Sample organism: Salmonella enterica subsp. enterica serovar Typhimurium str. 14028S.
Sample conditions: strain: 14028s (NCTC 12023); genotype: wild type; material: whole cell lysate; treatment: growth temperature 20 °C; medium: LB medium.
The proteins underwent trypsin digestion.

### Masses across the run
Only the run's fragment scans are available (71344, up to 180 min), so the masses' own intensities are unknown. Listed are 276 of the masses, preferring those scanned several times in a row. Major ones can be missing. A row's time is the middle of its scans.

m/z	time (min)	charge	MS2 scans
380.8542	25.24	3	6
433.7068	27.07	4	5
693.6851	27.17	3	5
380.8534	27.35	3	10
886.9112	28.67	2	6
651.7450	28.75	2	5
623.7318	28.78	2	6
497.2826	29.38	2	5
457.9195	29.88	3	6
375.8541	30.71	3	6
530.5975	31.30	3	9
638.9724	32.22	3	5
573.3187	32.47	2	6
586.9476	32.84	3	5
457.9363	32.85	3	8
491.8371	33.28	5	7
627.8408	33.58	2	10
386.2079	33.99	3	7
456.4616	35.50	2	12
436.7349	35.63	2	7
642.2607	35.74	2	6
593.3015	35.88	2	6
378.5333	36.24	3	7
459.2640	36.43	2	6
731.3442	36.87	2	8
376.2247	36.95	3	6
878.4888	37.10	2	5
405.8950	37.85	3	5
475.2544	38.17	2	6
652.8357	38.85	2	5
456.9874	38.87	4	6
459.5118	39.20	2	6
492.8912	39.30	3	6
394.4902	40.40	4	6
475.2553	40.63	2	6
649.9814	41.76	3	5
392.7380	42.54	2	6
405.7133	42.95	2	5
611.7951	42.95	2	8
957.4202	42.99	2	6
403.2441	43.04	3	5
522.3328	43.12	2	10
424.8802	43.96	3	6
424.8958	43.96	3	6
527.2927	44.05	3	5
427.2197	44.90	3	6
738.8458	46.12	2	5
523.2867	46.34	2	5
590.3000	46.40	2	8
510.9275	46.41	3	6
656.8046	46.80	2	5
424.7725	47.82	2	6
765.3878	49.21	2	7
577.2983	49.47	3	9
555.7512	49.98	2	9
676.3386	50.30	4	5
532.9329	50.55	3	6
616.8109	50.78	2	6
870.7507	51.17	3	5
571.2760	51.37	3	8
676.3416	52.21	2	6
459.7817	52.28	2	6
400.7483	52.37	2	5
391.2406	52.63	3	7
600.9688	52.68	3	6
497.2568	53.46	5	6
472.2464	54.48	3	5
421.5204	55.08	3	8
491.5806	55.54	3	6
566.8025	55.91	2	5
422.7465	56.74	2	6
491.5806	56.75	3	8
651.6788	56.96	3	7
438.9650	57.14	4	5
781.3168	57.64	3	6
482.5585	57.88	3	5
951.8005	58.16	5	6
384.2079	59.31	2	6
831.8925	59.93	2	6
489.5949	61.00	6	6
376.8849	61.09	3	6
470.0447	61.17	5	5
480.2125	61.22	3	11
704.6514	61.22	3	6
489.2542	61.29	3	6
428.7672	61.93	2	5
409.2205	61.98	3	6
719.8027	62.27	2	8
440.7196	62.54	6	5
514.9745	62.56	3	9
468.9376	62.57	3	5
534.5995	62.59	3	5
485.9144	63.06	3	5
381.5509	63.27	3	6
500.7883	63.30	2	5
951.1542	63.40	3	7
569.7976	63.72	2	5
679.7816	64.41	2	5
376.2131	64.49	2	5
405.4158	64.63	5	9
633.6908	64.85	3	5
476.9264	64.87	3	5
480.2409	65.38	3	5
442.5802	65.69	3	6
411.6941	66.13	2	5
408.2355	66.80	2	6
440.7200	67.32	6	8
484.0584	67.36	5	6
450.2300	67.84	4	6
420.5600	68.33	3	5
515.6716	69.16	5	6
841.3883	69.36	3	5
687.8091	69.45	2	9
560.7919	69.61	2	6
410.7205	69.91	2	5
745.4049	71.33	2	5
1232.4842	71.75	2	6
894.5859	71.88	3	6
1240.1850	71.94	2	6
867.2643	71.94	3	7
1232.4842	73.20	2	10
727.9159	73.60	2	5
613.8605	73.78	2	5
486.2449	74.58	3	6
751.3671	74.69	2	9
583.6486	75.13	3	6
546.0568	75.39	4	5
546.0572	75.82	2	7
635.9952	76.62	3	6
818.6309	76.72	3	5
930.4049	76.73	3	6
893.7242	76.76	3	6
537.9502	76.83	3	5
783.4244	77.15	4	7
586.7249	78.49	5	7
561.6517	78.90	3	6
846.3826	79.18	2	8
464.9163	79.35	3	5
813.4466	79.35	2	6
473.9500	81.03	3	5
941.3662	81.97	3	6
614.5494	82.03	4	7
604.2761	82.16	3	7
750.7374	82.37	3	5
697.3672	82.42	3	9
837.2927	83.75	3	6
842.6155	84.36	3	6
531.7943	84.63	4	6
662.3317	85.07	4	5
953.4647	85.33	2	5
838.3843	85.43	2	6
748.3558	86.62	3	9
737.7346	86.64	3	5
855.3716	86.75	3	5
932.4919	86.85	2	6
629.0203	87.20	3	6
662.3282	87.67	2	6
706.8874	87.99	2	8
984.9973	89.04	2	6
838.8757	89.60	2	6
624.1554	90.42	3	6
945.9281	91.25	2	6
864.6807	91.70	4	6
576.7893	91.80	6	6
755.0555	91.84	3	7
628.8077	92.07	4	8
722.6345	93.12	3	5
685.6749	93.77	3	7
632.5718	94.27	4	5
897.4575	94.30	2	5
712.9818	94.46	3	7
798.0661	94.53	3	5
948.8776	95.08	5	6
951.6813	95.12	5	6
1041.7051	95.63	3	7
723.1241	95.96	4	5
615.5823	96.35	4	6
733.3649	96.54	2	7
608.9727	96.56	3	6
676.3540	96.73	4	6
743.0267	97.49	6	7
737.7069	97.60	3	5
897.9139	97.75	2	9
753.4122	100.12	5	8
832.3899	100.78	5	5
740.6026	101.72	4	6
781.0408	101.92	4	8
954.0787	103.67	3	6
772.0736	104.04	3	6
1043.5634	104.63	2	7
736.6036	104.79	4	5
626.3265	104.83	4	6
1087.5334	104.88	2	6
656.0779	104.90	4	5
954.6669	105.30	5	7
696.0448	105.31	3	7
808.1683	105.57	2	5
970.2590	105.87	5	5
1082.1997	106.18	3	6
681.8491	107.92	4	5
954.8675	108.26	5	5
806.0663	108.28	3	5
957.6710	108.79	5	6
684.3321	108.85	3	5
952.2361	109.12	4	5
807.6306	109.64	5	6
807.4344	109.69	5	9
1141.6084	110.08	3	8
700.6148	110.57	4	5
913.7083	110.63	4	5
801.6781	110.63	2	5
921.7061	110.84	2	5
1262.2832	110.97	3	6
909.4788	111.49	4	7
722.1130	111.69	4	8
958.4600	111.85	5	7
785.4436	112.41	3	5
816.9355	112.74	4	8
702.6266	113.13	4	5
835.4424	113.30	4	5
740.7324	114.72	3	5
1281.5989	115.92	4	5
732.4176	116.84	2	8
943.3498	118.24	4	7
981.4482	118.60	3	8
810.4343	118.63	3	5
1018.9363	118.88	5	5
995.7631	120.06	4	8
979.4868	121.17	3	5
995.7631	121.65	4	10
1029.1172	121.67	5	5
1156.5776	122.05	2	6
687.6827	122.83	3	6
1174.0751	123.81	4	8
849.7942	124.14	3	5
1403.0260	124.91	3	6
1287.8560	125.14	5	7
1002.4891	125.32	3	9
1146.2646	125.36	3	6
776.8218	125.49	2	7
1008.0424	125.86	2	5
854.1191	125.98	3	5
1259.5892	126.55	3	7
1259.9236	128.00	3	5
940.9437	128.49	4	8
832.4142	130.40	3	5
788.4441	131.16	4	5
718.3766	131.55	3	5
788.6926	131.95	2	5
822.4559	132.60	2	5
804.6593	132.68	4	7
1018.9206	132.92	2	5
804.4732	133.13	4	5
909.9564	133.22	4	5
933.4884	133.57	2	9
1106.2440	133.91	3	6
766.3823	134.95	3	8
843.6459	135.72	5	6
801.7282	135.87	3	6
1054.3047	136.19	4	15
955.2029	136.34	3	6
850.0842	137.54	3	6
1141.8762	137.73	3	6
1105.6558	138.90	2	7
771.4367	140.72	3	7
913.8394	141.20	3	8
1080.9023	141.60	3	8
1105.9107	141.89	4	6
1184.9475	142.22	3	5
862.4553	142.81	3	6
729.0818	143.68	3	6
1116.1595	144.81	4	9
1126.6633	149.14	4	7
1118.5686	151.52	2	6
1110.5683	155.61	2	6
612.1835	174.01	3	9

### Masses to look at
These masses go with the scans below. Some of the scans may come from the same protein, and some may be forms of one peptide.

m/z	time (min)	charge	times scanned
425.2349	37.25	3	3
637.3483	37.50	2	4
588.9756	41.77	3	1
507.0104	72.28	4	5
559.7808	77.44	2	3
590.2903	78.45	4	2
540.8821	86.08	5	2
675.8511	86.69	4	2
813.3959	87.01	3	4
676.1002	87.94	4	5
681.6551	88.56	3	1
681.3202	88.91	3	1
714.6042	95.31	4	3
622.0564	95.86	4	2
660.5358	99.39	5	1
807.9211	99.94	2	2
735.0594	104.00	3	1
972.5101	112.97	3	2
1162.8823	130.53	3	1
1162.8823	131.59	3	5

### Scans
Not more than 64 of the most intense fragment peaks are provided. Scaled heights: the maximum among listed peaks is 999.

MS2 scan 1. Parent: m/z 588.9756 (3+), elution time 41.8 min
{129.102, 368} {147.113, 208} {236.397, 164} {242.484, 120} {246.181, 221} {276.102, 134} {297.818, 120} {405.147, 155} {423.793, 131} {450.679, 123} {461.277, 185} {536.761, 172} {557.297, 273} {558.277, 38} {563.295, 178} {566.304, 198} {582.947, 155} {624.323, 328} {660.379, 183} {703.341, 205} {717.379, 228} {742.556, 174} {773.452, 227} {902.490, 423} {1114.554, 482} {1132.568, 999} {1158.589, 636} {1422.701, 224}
Peak labels: none
Rank 1: not identified

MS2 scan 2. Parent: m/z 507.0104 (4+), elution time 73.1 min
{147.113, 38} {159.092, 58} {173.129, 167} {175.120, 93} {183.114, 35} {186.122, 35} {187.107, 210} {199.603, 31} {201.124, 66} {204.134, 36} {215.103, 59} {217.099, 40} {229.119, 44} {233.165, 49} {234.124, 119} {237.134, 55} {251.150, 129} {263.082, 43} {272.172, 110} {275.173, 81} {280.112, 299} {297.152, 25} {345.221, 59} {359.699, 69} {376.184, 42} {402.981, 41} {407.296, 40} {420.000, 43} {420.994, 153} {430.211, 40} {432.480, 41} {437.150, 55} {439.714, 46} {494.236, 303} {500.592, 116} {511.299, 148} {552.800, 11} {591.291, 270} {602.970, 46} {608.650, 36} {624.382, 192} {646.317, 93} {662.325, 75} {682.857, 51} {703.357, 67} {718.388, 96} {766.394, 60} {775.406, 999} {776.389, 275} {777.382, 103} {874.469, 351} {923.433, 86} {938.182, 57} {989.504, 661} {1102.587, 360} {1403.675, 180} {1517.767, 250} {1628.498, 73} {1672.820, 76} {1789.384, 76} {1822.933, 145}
Peak labels: 175.120 y(1), 718.388 y(7), 359.699 y(7)++, 775.406 y(8), 874.469 y(9), 989.504 y(10), 1102.587 y(11), 766.394 y(15)++, 251.150 b(2), 494.236 b(5), 591.291 b(6), 662.325 b(7), 923.433 b(9), 1403.675 b(15)-H2O, 187.107 internal DV-CO, 201.124 internal LD-CO, 215.103 internal DV, 229.119 internal LD, 430.211 internal PANF
Rank 1: LHGGEPANFLDVGGGATKER
Certainty: 99%

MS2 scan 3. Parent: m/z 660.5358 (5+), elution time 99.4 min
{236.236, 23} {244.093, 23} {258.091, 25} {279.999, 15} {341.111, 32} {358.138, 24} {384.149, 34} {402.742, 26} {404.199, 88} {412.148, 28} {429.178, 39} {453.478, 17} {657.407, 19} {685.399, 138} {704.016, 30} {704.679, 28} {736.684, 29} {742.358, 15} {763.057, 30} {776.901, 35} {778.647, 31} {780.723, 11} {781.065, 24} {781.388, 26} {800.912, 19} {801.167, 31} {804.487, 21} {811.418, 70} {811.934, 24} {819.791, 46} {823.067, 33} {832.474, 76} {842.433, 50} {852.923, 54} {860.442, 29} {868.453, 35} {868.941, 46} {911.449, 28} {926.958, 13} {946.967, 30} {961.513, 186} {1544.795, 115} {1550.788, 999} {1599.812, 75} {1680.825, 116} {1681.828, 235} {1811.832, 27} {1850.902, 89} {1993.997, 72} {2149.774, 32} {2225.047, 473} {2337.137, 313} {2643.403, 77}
Peak labels: 404.199 y(3), 1544.795 y(14), 1681.828 y(15), 704.016 y(19)+++, 2225.047 y(20), 742.358 y(20)+++, 685.399 b(7), 832.474 b(8), 961.513 b(9), 823.067 b(23)+++, 1599.812 b(15)-H2O, 800.912 b(15)-NH3++, 868.941 b(16)-H2O++, 657.407 a(7)
Rank 1: TSVRIGAFEIDDAELHGESPGERTLTIPC[Carbamidomethyl]K
Certainty: 90%

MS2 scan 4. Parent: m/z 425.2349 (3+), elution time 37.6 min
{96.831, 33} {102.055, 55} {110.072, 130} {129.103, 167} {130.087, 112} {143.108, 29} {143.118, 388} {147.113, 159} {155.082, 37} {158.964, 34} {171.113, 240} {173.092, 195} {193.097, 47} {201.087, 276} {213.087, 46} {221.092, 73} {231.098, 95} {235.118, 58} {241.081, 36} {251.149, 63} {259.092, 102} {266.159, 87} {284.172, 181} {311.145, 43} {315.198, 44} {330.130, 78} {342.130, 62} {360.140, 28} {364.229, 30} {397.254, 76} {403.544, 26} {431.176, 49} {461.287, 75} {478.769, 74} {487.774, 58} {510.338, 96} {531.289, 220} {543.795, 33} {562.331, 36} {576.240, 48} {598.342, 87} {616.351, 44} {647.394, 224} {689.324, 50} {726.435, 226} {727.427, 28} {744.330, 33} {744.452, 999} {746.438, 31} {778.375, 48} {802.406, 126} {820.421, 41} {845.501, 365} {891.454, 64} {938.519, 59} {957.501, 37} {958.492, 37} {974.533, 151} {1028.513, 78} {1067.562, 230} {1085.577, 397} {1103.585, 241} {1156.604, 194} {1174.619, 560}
Peak labels: 147.113 y(1), 284.172 y(2), 397.254 y(3), 510.338 y(4), 647.394 y(5), 744.452 y(6), 845.501 y(7), 974.533 y(8), 487.774 y(8)++, 1103.585 y(9), 1174.619 y(10), 171.113 b(2), 129.103 y(1)-H2O, 130.087 y(1)-NH3, 266.159 y(2)-H2O, 727.427 y(6)-NH3, 478.769 y(8)-H2O++, 1085.577 y(9)-H2O, 1156.604 y(10)-H2O, 143.118 a(2), 173.092 internal AE-CO, 201.087 internal AE, 213.087 internal ET-H2O, 231.098 internal ET, 235.118 internal PH, 241.081 internal EE-H2O, 251.149 internal HL, 259.092 internal EE, 330.130 internal AEE, 342.130 internal EET-H2O, 360.140 internal EET, 431.176 internal AEET, 461.287 internal PHLI, 598.342 internal PHLIH, 102.055 imm E, 110.072 imm H
Rank 1: VAEETPHLIHK
Certainty: 99%

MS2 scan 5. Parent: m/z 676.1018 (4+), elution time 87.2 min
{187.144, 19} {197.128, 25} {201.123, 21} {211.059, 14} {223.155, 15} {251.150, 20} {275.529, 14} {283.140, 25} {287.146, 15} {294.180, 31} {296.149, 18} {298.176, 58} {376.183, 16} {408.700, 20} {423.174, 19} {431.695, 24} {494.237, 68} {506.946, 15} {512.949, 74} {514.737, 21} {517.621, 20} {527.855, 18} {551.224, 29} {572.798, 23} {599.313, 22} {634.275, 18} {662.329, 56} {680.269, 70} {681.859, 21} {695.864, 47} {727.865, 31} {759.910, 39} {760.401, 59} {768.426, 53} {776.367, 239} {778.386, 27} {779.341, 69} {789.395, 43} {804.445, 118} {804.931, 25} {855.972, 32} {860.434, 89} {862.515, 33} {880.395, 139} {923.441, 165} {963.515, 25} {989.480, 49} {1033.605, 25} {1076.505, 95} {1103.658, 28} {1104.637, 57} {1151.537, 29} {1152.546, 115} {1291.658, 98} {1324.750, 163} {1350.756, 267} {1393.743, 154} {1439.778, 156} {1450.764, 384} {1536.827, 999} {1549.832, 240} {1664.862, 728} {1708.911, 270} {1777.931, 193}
Peak labels: 294.180 y(2), 1393.743 y(13), 1450.764 y(14), 1549.832 y(15), 1664.862 y(16), 1777.931 y(17), 251.150 b(2), 494.237 b(5), 296.149 b(6)++, 662.329 b(7), 776.367 b(8), 923.441 b(9), 1151.537 b(11), 287.146 b(6)-H2O++, 223.155 a(2), 283.140 internal PAN, 376.183 internal FLD, 1152.546 b(11) M+1
Rank 1: LHGGEPANFLDVGGGATKERVTEAFK via the M+1 peak
Certainty: 90%

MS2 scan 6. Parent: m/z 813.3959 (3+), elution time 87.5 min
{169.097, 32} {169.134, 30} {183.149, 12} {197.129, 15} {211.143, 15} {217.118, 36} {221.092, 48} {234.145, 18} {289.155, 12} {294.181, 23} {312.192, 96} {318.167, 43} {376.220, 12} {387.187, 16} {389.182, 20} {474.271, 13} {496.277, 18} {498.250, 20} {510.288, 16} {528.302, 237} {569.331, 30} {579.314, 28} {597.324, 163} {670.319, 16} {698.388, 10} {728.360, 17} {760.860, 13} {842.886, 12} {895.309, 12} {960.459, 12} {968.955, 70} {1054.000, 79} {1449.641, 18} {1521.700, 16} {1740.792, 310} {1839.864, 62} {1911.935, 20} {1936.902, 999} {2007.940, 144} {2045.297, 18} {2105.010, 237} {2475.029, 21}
Peak labels: 234.145 y(2), 376.220 y(4), 1449.641 y(13), 760.860 y(14)++, 1740.792 y(16), 1839.864 y(17), 1936.902 y(18), 968.955 y(18)++, 2007.940 y(19), 2105.010 y(20), 221.092 b(2), 698.388 b(7), 217.118 y(2)-NH3, 960.459 y(18)-NH3++, 169.097 internal PA, 169.134 internal PV-CO, 183.149 internal LP-CO, 197.129 internal PV, 211.143 internal LP
Rank 1: YGLPAPVGYAC[Carbamidomethyl]TTPREAEEAASK
Certainty: 90%

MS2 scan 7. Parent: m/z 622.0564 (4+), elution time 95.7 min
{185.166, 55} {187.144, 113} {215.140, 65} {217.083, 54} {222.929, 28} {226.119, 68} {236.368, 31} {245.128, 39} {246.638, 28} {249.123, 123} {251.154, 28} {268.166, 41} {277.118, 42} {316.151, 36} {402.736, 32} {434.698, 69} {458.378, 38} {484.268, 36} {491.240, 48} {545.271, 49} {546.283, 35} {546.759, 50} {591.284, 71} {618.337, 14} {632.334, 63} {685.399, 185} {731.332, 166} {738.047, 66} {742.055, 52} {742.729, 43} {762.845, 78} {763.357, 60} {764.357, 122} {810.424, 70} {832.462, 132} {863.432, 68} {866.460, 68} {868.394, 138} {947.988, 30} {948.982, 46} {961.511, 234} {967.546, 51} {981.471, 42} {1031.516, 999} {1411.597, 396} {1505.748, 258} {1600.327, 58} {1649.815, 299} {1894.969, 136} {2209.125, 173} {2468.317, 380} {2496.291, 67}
Against scan 3, this peptide measures about 813.45 Da lighter. Recurring here: scan 3's b(7), b(8) and b(9). Moved by the same mass: that scan's y(14) to 731.332 (y(7) here), y(15) to 868.394 (y(8) here), y(20) to 1411.597 (y(13) here).
Peak labels: 545.271 y(5), 731.332 y(7), 868.394 y(8), 434.698 y(8)++, 981.471 y(9), 491.240 y(9)++, 591.284 y(11)++, 1411.597 y(13), 762.845 y(14)++, 685.399 b(7), 832.462 b(8), 961.511 b(9), 546.759 y(10)-H2O++
Rank 1: TSVRIGAFEIDDAELHGESPGER
Certainty: 90%

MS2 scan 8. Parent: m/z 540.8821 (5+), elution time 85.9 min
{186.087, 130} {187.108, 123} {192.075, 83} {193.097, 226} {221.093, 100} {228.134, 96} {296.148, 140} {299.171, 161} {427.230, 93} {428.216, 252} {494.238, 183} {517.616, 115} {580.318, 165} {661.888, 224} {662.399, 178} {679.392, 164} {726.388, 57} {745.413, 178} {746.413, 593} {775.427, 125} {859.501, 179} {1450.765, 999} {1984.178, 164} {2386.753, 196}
Peak labels: 427.230 y(11)+++, 1450.765 y(14), 775.427 y(15)++, 494.238 b(5), 296.148 b(6)++, 186.087 internal GGA
Rank 1: LHGGEPANFLDVGGGATKERVTEAFK
Certainty: 60%

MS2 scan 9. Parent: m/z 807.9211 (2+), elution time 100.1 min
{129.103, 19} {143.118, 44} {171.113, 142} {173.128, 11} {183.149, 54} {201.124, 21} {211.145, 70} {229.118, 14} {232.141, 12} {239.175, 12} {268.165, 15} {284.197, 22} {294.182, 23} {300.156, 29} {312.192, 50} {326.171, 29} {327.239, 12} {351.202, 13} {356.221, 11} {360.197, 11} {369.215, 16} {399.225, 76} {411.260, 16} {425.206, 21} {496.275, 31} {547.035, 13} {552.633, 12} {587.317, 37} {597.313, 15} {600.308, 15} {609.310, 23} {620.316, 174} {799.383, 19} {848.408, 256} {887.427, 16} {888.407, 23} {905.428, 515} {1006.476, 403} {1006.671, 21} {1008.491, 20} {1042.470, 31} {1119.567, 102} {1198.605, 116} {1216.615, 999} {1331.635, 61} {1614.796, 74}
Peak labels: 232.141 y(2), 360.197 y(3), 620.316 y(5), 848.408 y(7), 905.428 y(8), 1006.476 y(9), 1119.567 y(10), 1216.615 y(11), 1331.635 y(12), 171.113 b(2), 284.197 b(3), 399.225 b(4), 496.275 b(5), 888.407 y(8)-NH3, 1198.605 y(11)-H2O, 143.118 a(2), 183.149 internal PL-CO, 201.124 internal LD-CO, 211.145 internal PL, 229.118 internal LD, 294.182 internal PLT-H2O, 300.156 internal ALD, 312.192 internal PLT, 326.171 internal LDP, 369.215 internal PLTG
Rank 1: VALDPLTGPMPYQGR
Certainty: 99%

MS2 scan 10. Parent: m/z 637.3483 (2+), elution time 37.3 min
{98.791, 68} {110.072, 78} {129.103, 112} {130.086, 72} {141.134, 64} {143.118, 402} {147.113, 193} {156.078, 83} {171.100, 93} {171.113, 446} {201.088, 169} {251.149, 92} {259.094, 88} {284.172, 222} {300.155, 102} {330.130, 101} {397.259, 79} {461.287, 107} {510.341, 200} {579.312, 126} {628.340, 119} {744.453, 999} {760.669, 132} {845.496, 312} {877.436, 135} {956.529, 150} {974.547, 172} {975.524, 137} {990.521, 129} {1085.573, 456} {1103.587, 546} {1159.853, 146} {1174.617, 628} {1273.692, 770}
The same neutral mass as scan 4, in a different charge state and at about the same time. Recurring here: that scan's y(2), y(3), y(4), y(6), y(7), y(8), y(9) and y(10).
Peak labels: 147.113 y(1), 284.172 y(2), 397.259 y(3), 510.341 y(4), 744.453 y(6), 845.496 y(7), 974.547 y(8), 1103.587 y(9), 1174.617 y(10), 171.113 b(2), 300.155 b(3), 877.436 b(8), 990.521 b(9), 129.103 y(1)-H2O, 130.086 y(1)-NH3, 956.529 y(8)-H2O, 1085.573 y(9)-H2O, 143.118 a(2), 628.340 p-H2O++, 1273.692 p, 201.088 internal AE, 251.149 internal HL, 259.094 internal EE, 330.130 internal AEE, 461.287 internal PHLI, 110.072 imm H
Rank 1: VAEETPHLIHK
Certainty: 99%

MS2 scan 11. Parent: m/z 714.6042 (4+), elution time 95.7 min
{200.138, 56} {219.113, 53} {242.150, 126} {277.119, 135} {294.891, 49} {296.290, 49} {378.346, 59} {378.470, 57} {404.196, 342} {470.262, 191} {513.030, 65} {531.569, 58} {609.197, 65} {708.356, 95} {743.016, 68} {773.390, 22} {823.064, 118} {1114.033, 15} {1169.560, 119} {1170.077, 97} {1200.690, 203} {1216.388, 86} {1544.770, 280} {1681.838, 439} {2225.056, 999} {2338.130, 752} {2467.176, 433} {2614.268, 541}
Compared with scan 3, the neutral mass is about 443.25 Da lighter. The peaks in common include that scan's y(3), y(14), y(15) and y(20). Shifted by that mass: that scan's b(7) to 242.150 (b(3) here).
Peak labels: 404.196 y(3), 1544.770 y(14), 1681.838 y(15), 2225.056 y(20), 2338.130 y(21), 1169.560 y(21)++, 2467.176 y(22), 823.064 y(22)+++, 2614.268 y(23), 242.150 b(3), 1170.077 b(22)++, 219.113 internal AF, 277.119 internal FE
Rank 1: IGAFEIDDAELHGESPGERTLTIPC[Carbamidomethyl]K
Certainty: 90%

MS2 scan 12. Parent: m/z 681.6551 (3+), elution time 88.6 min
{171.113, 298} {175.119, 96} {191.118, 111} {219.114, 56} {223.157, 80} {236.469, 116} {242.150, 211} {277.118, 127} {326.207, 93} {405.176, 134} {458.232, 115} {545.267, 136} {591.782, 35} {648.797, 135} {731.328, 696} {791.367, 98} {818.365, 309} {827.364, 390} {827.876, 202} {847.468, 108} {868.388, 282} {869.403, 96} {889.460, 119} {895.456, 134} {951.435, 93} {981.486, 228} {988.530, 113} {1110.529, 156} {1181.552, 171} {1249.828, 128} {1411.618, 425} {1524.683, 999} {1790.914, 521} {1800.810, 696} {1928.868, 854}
Peak labels: 175.119 y(1), 458.232 y(4), 545.267 y(5), 731.328 y(7), 868.388 y(8), 981.486 y(9), 1110.529 y(10), 1181.552 y(11), 648.797 y(12)++, 1411.618 y(13), 1524.683 y(14), 827.364 y(15)++, 1800.810 y(16), 1928.868 y(18), 171.113 b(2), 242.150 b(3), 818.365 y(15)-H2O++, 191.118 internal AF-CO, 219.114 internal AF, 277.118 internal FE, 405.176 internal GAFE
Rank 1: IGAFEIDDAELHGESPGER via the M+1 peak
Certainty: 99%

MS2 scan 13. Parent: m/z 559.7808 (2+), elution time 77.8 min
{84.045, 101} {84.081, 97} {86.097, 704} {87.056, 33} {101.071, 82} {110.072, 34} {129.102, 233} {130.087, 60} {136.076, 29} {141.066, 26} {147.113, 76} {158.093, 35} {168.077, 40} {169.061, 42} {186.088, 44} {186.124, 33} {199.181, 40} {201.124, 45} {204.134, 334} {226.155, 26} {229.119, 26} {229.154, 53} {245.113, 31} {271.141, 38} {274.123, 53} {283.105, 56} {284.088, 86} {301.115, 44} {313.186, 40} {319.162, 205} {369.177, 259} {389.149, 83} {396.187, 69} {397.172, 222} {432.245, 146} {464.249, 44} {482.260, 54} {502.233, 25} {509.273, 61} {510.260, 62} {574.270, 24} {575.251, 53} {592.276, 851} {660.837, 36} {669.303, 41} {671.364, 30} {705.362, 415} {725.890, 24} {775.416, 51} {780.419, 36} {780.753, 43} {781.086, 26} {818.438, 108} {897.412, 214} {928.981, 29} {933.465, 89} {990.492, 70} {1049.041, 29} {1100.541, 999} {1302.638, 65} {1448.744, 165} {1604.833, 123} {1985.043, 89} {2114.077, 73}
Peak labels: 147.113 y(1), 204.134 y(2), 319.162 y(3), 432.245 y(4), 592.276 y(5), 705.362 y(6), 818.438 y(7), 933.465 y(8), 990.492 y(9), 186.088 b(2), 301.115 b(3), 129.102 y(1)-H2O, 130.087 y(1)-NH3, 186.124 y(2)-H2O, 574.270 y(5)-H2O, 575.251 y(5)-NH3, 168.077 b(2)-H2O, 169.061 b(2)-NH3, 283.105 b(3)-H2O, 284.088 b(3)-NH3, 396.187 b(4)-H2O, 397.172 b(4)-NH3, 509.273 b(5)-H2O, 510.260 b(5)-NH3, 669.303 b(6)-H2O, 897.412 b(8)-H2O, 101.071 a(1), 158.093 a(2), 201.124 internal DL-CO, 229.119 internal DL, 274.123 internal IC[Carbamidomethyl], 389.149 internal C[Carbamidomethyl]LD, 502.233 internal DLIC[Carbamidomethyl], 84.045 imm Q-NH3, 84.081 imm K-NH3, 86.097 imm L/I
Rank 1: QGDLIC[Carbamidomethyl]LDGK
Certainty: 99%

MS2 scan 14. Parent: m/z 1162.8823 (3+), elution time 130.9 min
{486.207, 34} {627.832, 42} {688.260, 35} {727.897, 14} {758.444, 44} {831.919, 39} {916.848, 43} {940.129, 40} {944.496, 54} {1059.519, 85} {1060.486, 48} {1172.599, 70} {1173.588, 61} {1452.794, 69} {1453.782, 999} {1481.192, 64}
Peak labels: 758.444 y(6), 944.496 y(8), 1452.794 y(13), 688.260 b(6)
Rank 1: SDPDLC[Carbamidomethyl]MQLDAWDAETSVPAILNGEHSVLFR
Certainty: 30%
Also possible: SDPDLC[Carbamidomethyl]MQLDAWDAETSVPALLNGEHSVLFR 30%

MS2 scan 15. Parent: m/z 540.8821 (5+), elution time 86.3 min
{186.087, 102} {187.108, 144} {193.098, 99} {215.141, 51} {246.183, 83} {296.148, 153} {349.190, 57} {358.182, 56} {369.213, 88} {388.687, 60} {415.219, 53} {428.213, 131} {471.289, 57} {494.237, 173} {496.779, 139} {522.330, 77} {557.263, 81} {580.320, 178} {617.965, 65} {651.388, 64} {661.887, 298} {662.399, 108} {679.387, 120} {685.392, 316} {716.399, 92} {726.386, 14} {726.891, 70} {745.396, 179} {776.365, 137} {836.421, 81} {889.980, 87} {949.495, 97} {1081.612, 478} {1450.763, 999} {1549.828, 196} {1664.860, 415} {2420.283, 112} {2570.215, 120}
Compared with scan 2, this peptide measures about 675.36 Da heavier. Recurring here: that scan's b(5). Moved by the same mass: scan 2's y(8) to 1450.763 (y(14) here), y(9) to 1549.828 (y(15) here), y(10) to 1664.860 (y(16) here).
Peak labels: 1450.763 y(14), 1549.828 y(15), 1664.860 y(16), 494.237 b(5), 296.148 b(6)++, 776.365 b(8), 388.687 b(8)++, 186.087 internal GGA
Rank 1: LHGGEPANFLDVGGGATKERVTEAFK
Certainty: 60%

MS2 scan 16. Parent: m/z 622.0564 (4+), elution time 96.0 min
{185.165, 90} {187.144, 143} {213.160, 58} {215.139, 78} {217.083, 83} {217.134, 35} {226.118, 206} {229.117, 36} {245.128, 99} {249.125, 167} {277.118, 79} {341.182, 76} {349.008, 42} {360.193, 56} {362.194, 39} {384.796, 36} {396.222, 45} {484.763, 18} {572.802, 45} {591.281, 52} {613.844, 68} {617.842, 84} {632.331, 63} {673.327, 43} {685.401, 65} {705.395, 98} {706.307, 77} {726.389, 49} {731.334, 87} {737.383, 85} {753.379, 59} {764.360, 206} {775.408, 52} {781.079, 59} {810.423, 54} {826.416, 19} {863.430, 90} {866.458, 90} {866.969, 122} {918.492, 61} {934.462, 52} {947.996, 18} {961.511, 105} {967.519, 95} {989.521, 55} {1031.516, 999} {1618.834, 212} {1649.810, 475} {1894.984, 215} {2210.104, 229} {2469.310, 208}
The same precursor as scan 7 and at about the same time. The peaks in common include that scan's b(7), b(9), y(7) and y(11)++.
Peak labels: 731.334 y(7), 591.281 y(11)++, 706.307 y(13)++, 685.401 b(7), 961.511 b(9)
Rank 1: TSVRIGAFEIDDAELHGESPGER
Certainty: 60%

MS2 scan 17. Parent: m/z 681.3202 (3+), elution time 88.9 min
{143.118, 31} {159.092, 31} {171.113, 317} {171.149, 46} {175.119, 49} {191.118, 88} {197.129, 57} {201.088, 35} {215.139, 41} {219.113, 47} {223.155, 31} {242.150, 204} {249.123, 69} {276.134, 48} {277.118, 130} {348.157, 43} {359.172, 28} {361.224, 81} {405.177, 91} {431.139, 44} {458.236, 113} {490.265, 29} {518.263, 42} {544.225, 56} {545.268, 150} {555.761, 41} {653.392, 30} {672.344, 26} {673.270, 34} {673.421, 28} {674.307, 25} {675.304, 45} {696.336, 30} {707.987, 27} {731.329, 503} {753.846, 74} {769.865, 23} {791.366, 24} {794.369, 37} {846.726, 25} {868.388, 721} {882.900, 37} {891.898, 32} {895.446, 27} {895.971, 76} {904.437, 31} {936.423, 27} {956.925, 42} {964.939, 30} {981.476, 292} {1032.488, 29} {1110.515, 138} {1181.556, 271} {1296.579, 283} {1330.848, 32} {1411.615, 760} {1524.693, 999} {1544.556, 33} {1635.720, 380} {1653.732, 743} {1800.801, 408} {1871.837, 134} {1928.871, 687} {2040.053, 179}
Compared with scan 7, this peptide measures about 443.26 Da lighter. The peaks in common include scan 7's y(5), y(7), y(8), y(9) and y(13). Shifted by that mass: scan 7's b(9) to 518.263 (b(5) here).
Peak labels: 175.119 y(1), 458.236 y(4), 545.268 y(5), 674.307 y(6), 731.329 y(7), 868.388 y(8), 981.476 y(9), 1110.515 y(10), 555.761 y(10)++, 1181.556 y(11), 1296.579 y(12), 1411.615 y(13), 1524.693 y(14), 1653.732 y(15), 1800.801 y(16), 1871.837 y(17), 936.423 y(17)++, 1928.871 y(18), 964.939 y(18)++, 171.113 b(2), 242.150 b(3), 518.263 b(5), 753.846 y(14)-H2O++, 1635.720 y(15)-H2O, 891.898 y(16)-H2O++, 143.118 a(2), 490.265 a(5), 191.118 internal AF-CO, 201.088 internal AE, 219.113 internal AF, 249.123 internal FE-CO, 276.134 internal GAF, 277.118 internal FE, 348.157 internal AFE, 405.177 internal GAFE, 431.139 internal DDAE
Rank 1: IGAFEIDDAELHGESPGER
Certainty: 99%

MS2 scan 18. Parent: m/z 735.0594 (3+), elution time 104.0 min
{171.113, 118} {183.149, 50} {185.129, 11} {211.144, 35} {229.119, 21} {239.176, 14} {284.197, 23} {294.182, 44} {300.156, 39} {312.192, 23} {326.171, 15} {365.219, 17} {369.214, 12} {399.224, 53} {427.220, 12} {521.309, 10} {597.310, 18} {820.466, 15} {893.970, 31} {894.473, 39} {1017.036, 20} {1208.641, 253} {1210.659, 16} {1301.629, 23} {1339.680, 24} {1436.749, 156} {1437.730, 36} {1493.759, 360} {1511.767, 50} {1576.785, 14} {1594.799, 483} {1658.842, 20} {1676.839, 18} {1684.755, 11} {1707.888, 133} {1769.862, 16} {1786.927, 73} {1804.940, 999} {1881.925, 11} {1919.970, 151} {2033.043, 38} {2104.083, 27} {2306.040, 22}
Relative to scan 9, this peptide measures about 588.33 Da heavier. The peaks in common include that scan's b(2), b(3) and b(4). Shifted by that mass: that scan's y(2) to 820.466 (y(7) here), y(5) to 1208.641 (y(10) here), y(8) to 1493.759 (y(13) here), y(9) to 1594.799 (y(14) here), y(10) to 1707.888 (y(15) here).
Peak labels: 294.182 y(2), 365.219 y(3), 820.466 y(7), 1208.641 y(10), 1339.680 y(11), 1493.759 y(13), 1594.799 y(14), 1707.888 y(15), 1804.940 y(16), 1919.970 y(17), 2033.043 y(18), 1017.036 y(18)++, 2104.083 y(19), 171.113 b(2), 284.197 b(3), 399.224 b(4), 1576.785 y(14)-H2O, 1786.927 y(16)-H2O, 893.970 y(16)-H2O++, 183.149 internal PL-CO, 185.129 internal AL, 211.144 internal PL, 229.119 internal LD, 300.156 internal ALD, 312.192 internal PLT, 326.171 internal LDP, 369.214 internal PLTG, 427.220 internal DPLT, 597.310 internal PLTGPM, 894.473 y(16)-H2O++ M+1
Rank 1: VALDPLTGPMPYQGRELAFK
Certainty: 99%

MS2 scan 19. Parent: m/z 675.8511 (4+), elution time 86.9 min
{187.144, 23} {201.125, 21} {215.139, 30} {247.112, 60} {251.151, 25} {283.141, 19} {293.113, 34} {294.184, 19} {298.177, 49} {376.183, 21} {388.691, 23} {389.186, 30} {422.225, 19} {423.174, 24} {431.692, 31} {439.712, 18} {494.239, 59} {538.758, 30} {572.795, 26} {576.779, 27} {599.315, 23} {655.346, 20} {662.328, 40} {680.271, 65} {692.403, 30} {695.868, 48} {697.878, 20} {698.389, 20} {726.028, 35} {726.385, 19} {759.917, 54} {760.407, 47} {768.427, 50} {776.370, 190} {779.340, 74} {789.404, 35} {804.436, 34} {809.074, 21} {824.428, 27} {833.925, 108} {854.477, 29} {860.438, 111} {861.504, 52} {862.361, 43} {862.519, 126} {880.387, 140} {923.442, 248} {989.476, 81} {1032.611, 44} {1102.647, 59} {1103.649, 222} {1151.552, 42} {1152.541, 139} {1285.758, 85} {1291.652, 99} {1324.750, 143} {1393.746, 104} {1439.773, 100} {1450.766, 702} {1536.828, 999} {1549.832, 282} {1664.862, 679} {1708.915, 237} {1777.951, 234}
Against scan 2, the neutral mass is about 675.36 Da heavier. The peaks in common include scan 2's b(2), b(5), b(7) and b(9). Moved by the same mass: scan 2's y(7) to 1393.746 (y(13) here), y(8) to 1450.766 (y(14) here), y(9) to 1549.832 (y(15) here), y(10) to 1664.862 (y(16) here), y(11) to 1777.951 (y(17) here).
Peak labels: 294.184 y(2), 1393.746 y(13), 1450.766 y(14), 1549.832 y(15), 1664.862 y(16), 1777.951 y(17), 251.151 b(2), 494.239 b(5), 662.328 b(7), 776.370 b(8), 388.691 b(8)++, 923.442 b(9), 1151.552 b(11), 824.428 y(16)-NH3++, 201.125 internal VT, 283.141 internal PAN
Rank 1: LHGGEPANFLDVGGGATKERVTEAFK
Certainty: 90%

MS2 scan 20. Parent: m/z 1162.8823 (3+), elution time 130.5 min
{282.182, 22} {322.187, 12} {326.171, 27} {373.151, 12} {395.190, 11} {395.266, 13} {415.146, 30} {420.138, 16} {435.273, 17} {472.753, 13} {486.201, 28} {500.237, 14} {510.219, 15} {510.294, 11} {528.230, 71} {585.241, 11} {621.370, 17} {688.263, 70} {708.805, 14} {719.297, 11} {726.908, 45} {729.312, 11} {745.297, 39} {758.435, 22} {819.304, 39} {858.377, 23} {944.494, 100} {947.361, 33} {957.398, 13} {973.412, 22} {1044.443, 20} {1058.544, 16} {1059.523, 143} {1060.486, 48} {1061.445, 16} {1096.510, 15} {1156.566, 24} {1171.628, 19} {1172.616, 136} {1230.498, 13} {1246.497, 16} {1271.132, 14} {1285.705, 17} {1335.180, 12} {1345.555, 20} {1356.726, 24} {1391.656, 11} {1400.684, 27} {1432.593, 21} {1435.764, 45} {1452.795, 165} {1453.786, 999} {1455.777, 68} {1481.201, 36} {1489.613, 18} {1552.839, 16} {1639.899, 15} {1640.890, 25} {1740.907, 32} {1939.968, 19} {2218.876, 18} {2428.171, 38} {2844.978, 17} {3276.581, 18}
Peak labels: 322.187 y(2), 435.273 y(3), 621.370 y(5), 758.435 y(6), 944.494 y(8), 472.753 y(8)++, 1058.544 y(9), 1171.628 y(10), 1452.795 y(13), 726.908 y(13)++, 415.146 b(4), 528.230 b(5), 688.263 b(6), 819.304 b(7), 947.361 b(8), 1246.497 b(11), 1432.593 b(12), 1435.764 y(13)-NH3, 510.219 b(5)-H2O, 500.237 a(5), 282.182 internal PAI, 326.171 internal PDL, 373.151 internal DAW, 395.266 internal PAIL, 420.138 internal C[Carbamidomethyl]MQ, 486.201 internal PDLC[Carbamidomethyl], 745.297 internal PDLC[Carbamidomethyl]MQ
Rank 1: SDPDLC[Carbamidomethyl]MQLDAWDAETSVPAILNGEHSVLFR
Certainty: 50%
Also possible: SDPDLC[Carbamidomethyl]MQLDAWDAETSVPALLNGEHSVLFR 50%

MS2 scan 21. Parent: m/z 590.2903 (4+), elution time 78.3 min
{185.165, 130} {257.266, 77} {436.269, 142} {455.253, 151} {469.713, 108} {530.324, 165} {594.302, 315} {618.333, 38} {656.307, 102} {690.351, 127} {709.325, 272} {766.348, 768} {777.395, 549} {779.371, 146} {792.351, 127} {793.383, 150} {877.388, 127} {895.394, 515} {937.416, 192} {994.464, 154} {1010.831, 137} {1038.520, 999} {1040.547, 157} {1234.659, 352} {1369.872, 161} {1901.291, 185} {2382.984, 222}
Peak labels: none
Rank 1: unidentified

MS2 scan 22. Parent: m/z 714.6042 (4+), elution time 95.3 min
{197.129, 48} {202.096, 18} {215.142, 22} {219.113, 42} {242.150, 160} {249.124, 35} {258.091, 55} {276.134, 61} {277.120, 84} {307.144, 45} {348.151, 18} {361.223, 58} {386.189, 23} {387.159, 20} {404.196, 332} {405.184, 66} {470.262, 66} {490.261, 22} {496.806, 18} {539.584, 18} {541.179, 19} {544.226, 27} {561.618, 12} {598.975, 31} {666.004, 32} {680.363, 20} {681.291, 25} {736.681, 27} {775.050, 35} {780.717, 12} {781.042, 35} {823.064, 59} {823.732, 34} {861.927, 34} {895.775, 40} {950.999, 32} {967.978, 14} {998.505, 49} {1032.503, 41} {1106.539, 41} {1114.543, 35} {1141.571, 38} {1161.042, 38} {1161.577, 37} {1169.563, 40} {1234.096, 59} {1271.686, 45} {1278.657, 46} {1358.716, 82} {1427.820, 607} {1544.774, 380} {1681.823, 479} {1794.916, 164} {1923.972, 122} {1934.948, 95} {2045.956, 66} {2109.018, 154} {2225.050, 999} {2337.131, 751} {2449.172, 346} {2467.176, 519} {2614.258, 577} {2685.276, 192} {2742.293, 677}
The same precursor as scan 11 and at about the same time. Recurring here: scan 11's y(3), y(14), y(15), y(20), y(21)++, y(22), y(22)+++ and y(23).
Peak labels: 307.144 y(2), 404.196 y(3), 1271.686 y(11), 1358.716 y(12), 1544.774 y(14), 1681.823 y(15), 1794.916 y(16), 598.975 y(16)+++, 1923.972 y(17), 2225.050 y(20), 1169.563 y(21)++, 2467.176 y(22), 1234.096 y(22)++, 823.064 y(22)+++, 2614.258 y(23), 2685.276 y(24), 895.775 y(24)+++, 2742.293 y(25), 242.150 b(3), 386.189 y(3)-H2O, 2449.172 y(22)-H2O, 1161.042 b(22)-H2O++, 219.113 internal AF, 249.124 internal FE-CO, 258.091 internal PC[Carbamidomethyl], 276.134 internal GAF, 277.120 internal FE
Rank 1: IGAFEIDDAELHGESPGERTLTIPC[Carbamidomethyl]K
Certainty: 99%

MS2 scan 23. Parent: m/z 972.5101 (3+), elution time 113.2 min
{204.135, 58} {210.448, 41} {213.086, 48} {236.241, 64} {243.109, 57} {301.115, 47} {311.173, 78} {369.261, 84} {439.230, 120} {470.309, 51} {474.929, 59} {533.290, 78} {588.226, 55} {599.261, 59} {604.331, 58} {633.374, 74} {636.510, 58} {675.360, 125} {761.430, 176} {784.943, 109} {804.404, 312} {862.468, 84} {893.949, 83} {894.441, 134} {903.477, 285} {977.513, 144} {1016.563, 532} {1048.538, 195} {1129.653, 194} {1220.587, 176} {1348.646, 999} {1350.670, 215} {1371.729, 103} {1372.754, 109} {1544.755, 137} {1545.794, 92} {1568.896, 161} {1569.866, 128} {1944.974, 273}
Peak labels: 204.135 y(2), 533.290 y(5), 604.331 y(6), 675.360 y(7), 804.404 y(8), 903.477 y(9), 1016.563 y(10), 1129.653 y(11), 1371.729 y(13), 369.261 b(3), 470.309 b(4), 633.374 b(5), 761.430 b(6), 862.468 b(7), 977.513 b(8), 1048.538 b(9), 1220.587 b(11), 1348.646 b(12), 1544.755 b(14), 893.949 b(16)++, 243.109 internal NQ, 301.115 internal N[Deamidated]GQ, 311.173 internal PVN, 439.230 internal QPVN
Rank 1: RLVTYQTDAN[Deamidated]GQPVNQILVEAATDIGK
Certainty: 95%

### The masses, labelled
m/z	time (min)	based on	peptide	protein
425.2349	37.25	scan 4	VAEETPHLIHK	sucC
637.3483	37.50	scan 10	VAEETPHLIHK	sucC
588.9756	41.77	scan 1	unknown	-
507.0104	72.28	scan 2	LHGGEPANFLDVGGGATKER	sucC
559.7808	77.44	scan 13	QGDLIC[Carbamidomethyl]LDGK	sucC
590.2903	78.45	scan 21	unknown	-
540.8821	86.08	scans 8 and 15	LHGGEPANFLDVGGGATKERVTEAFK (uncertain)	sucC, if the peptide is right
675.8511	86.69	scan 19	LHGGEPANFLDVGGGATKERVTEAFK	sucC
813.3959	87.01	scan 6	YGLPAPVGYAC[Carbamidomethyl]TTPREAEEAASK	sucC
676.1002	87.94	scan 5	LHGGEPANFLDVGGGATKERVTEAFK via the M+1 peak	sucC
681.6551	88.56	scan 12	IGAFEIDDAELHGESPGER via the M+1 peak	Cytoplasmic protein (A0A0F6B2G3)
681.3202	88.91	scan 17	IGAFEIDDAELHGESPGER	Cytoplasmic protein (A0A0F6B2G3)
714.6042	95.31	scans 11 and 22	IGAFEIDDAELHGESPGERTLTIPC[Carbamidomethyl]K	Cytoplasmic protein (A0A0F6B2G3)
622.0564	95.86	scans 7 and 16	TSVRIGAFEIDDAELHGESPGER	Cytoplasmic protein (A0A0F6B2G3)
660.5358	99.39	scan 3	TSVRIGAFEIDDAELHGESPGERTLTIPC[Carbamidomethyl]K	Cytoplasmic protein (A0A0F6B2G3)
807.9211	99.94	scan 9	VALDPLTGPMPYQGR	sucC
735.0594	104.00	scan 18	VALDPLTGPMPYQGRELAFK	sucC
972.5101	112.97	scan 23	RLVTYQTDAN[Deamidated]GQPVNQILVEAATDIGK	sucC
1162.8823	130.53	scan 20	SDPDLC[Carbamidomethyl]MQLDAWDAETSVPAILNGEHSVLFR (I or L uncertain)	Cytoplasmic protein (A0A0F6B2G3)
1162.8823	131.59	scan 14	SDPDLC[Carbamidomethyl]MQLDAWDAETSVPAILNGEHSVLFR (only a guess)	Cytoplasmic protein (A0A0F6B2G3), if the peptide is right

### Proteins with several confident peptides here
- Scans 2, 4, 5, 6, 9, 10, 13, 18, 19 and 23: 8 peptides of Succinate--CoA ligase [ADP-forming] subunit beta (sucC, P66869). These scans cover residues 15-37, 80-106, 136-166, 206-215 and 278-303 of its 388 residues. Scans 8 and 15 may belong here too.
- Scans 3, 7, 11, 12, 17, 20 and 22: 5 peptides of Cytoplasmic protein (STM14_2239, A0A0F6B2G3). These scans cover residues 4-64 of its 79 residues. Scans 14 and 16 may belong here too.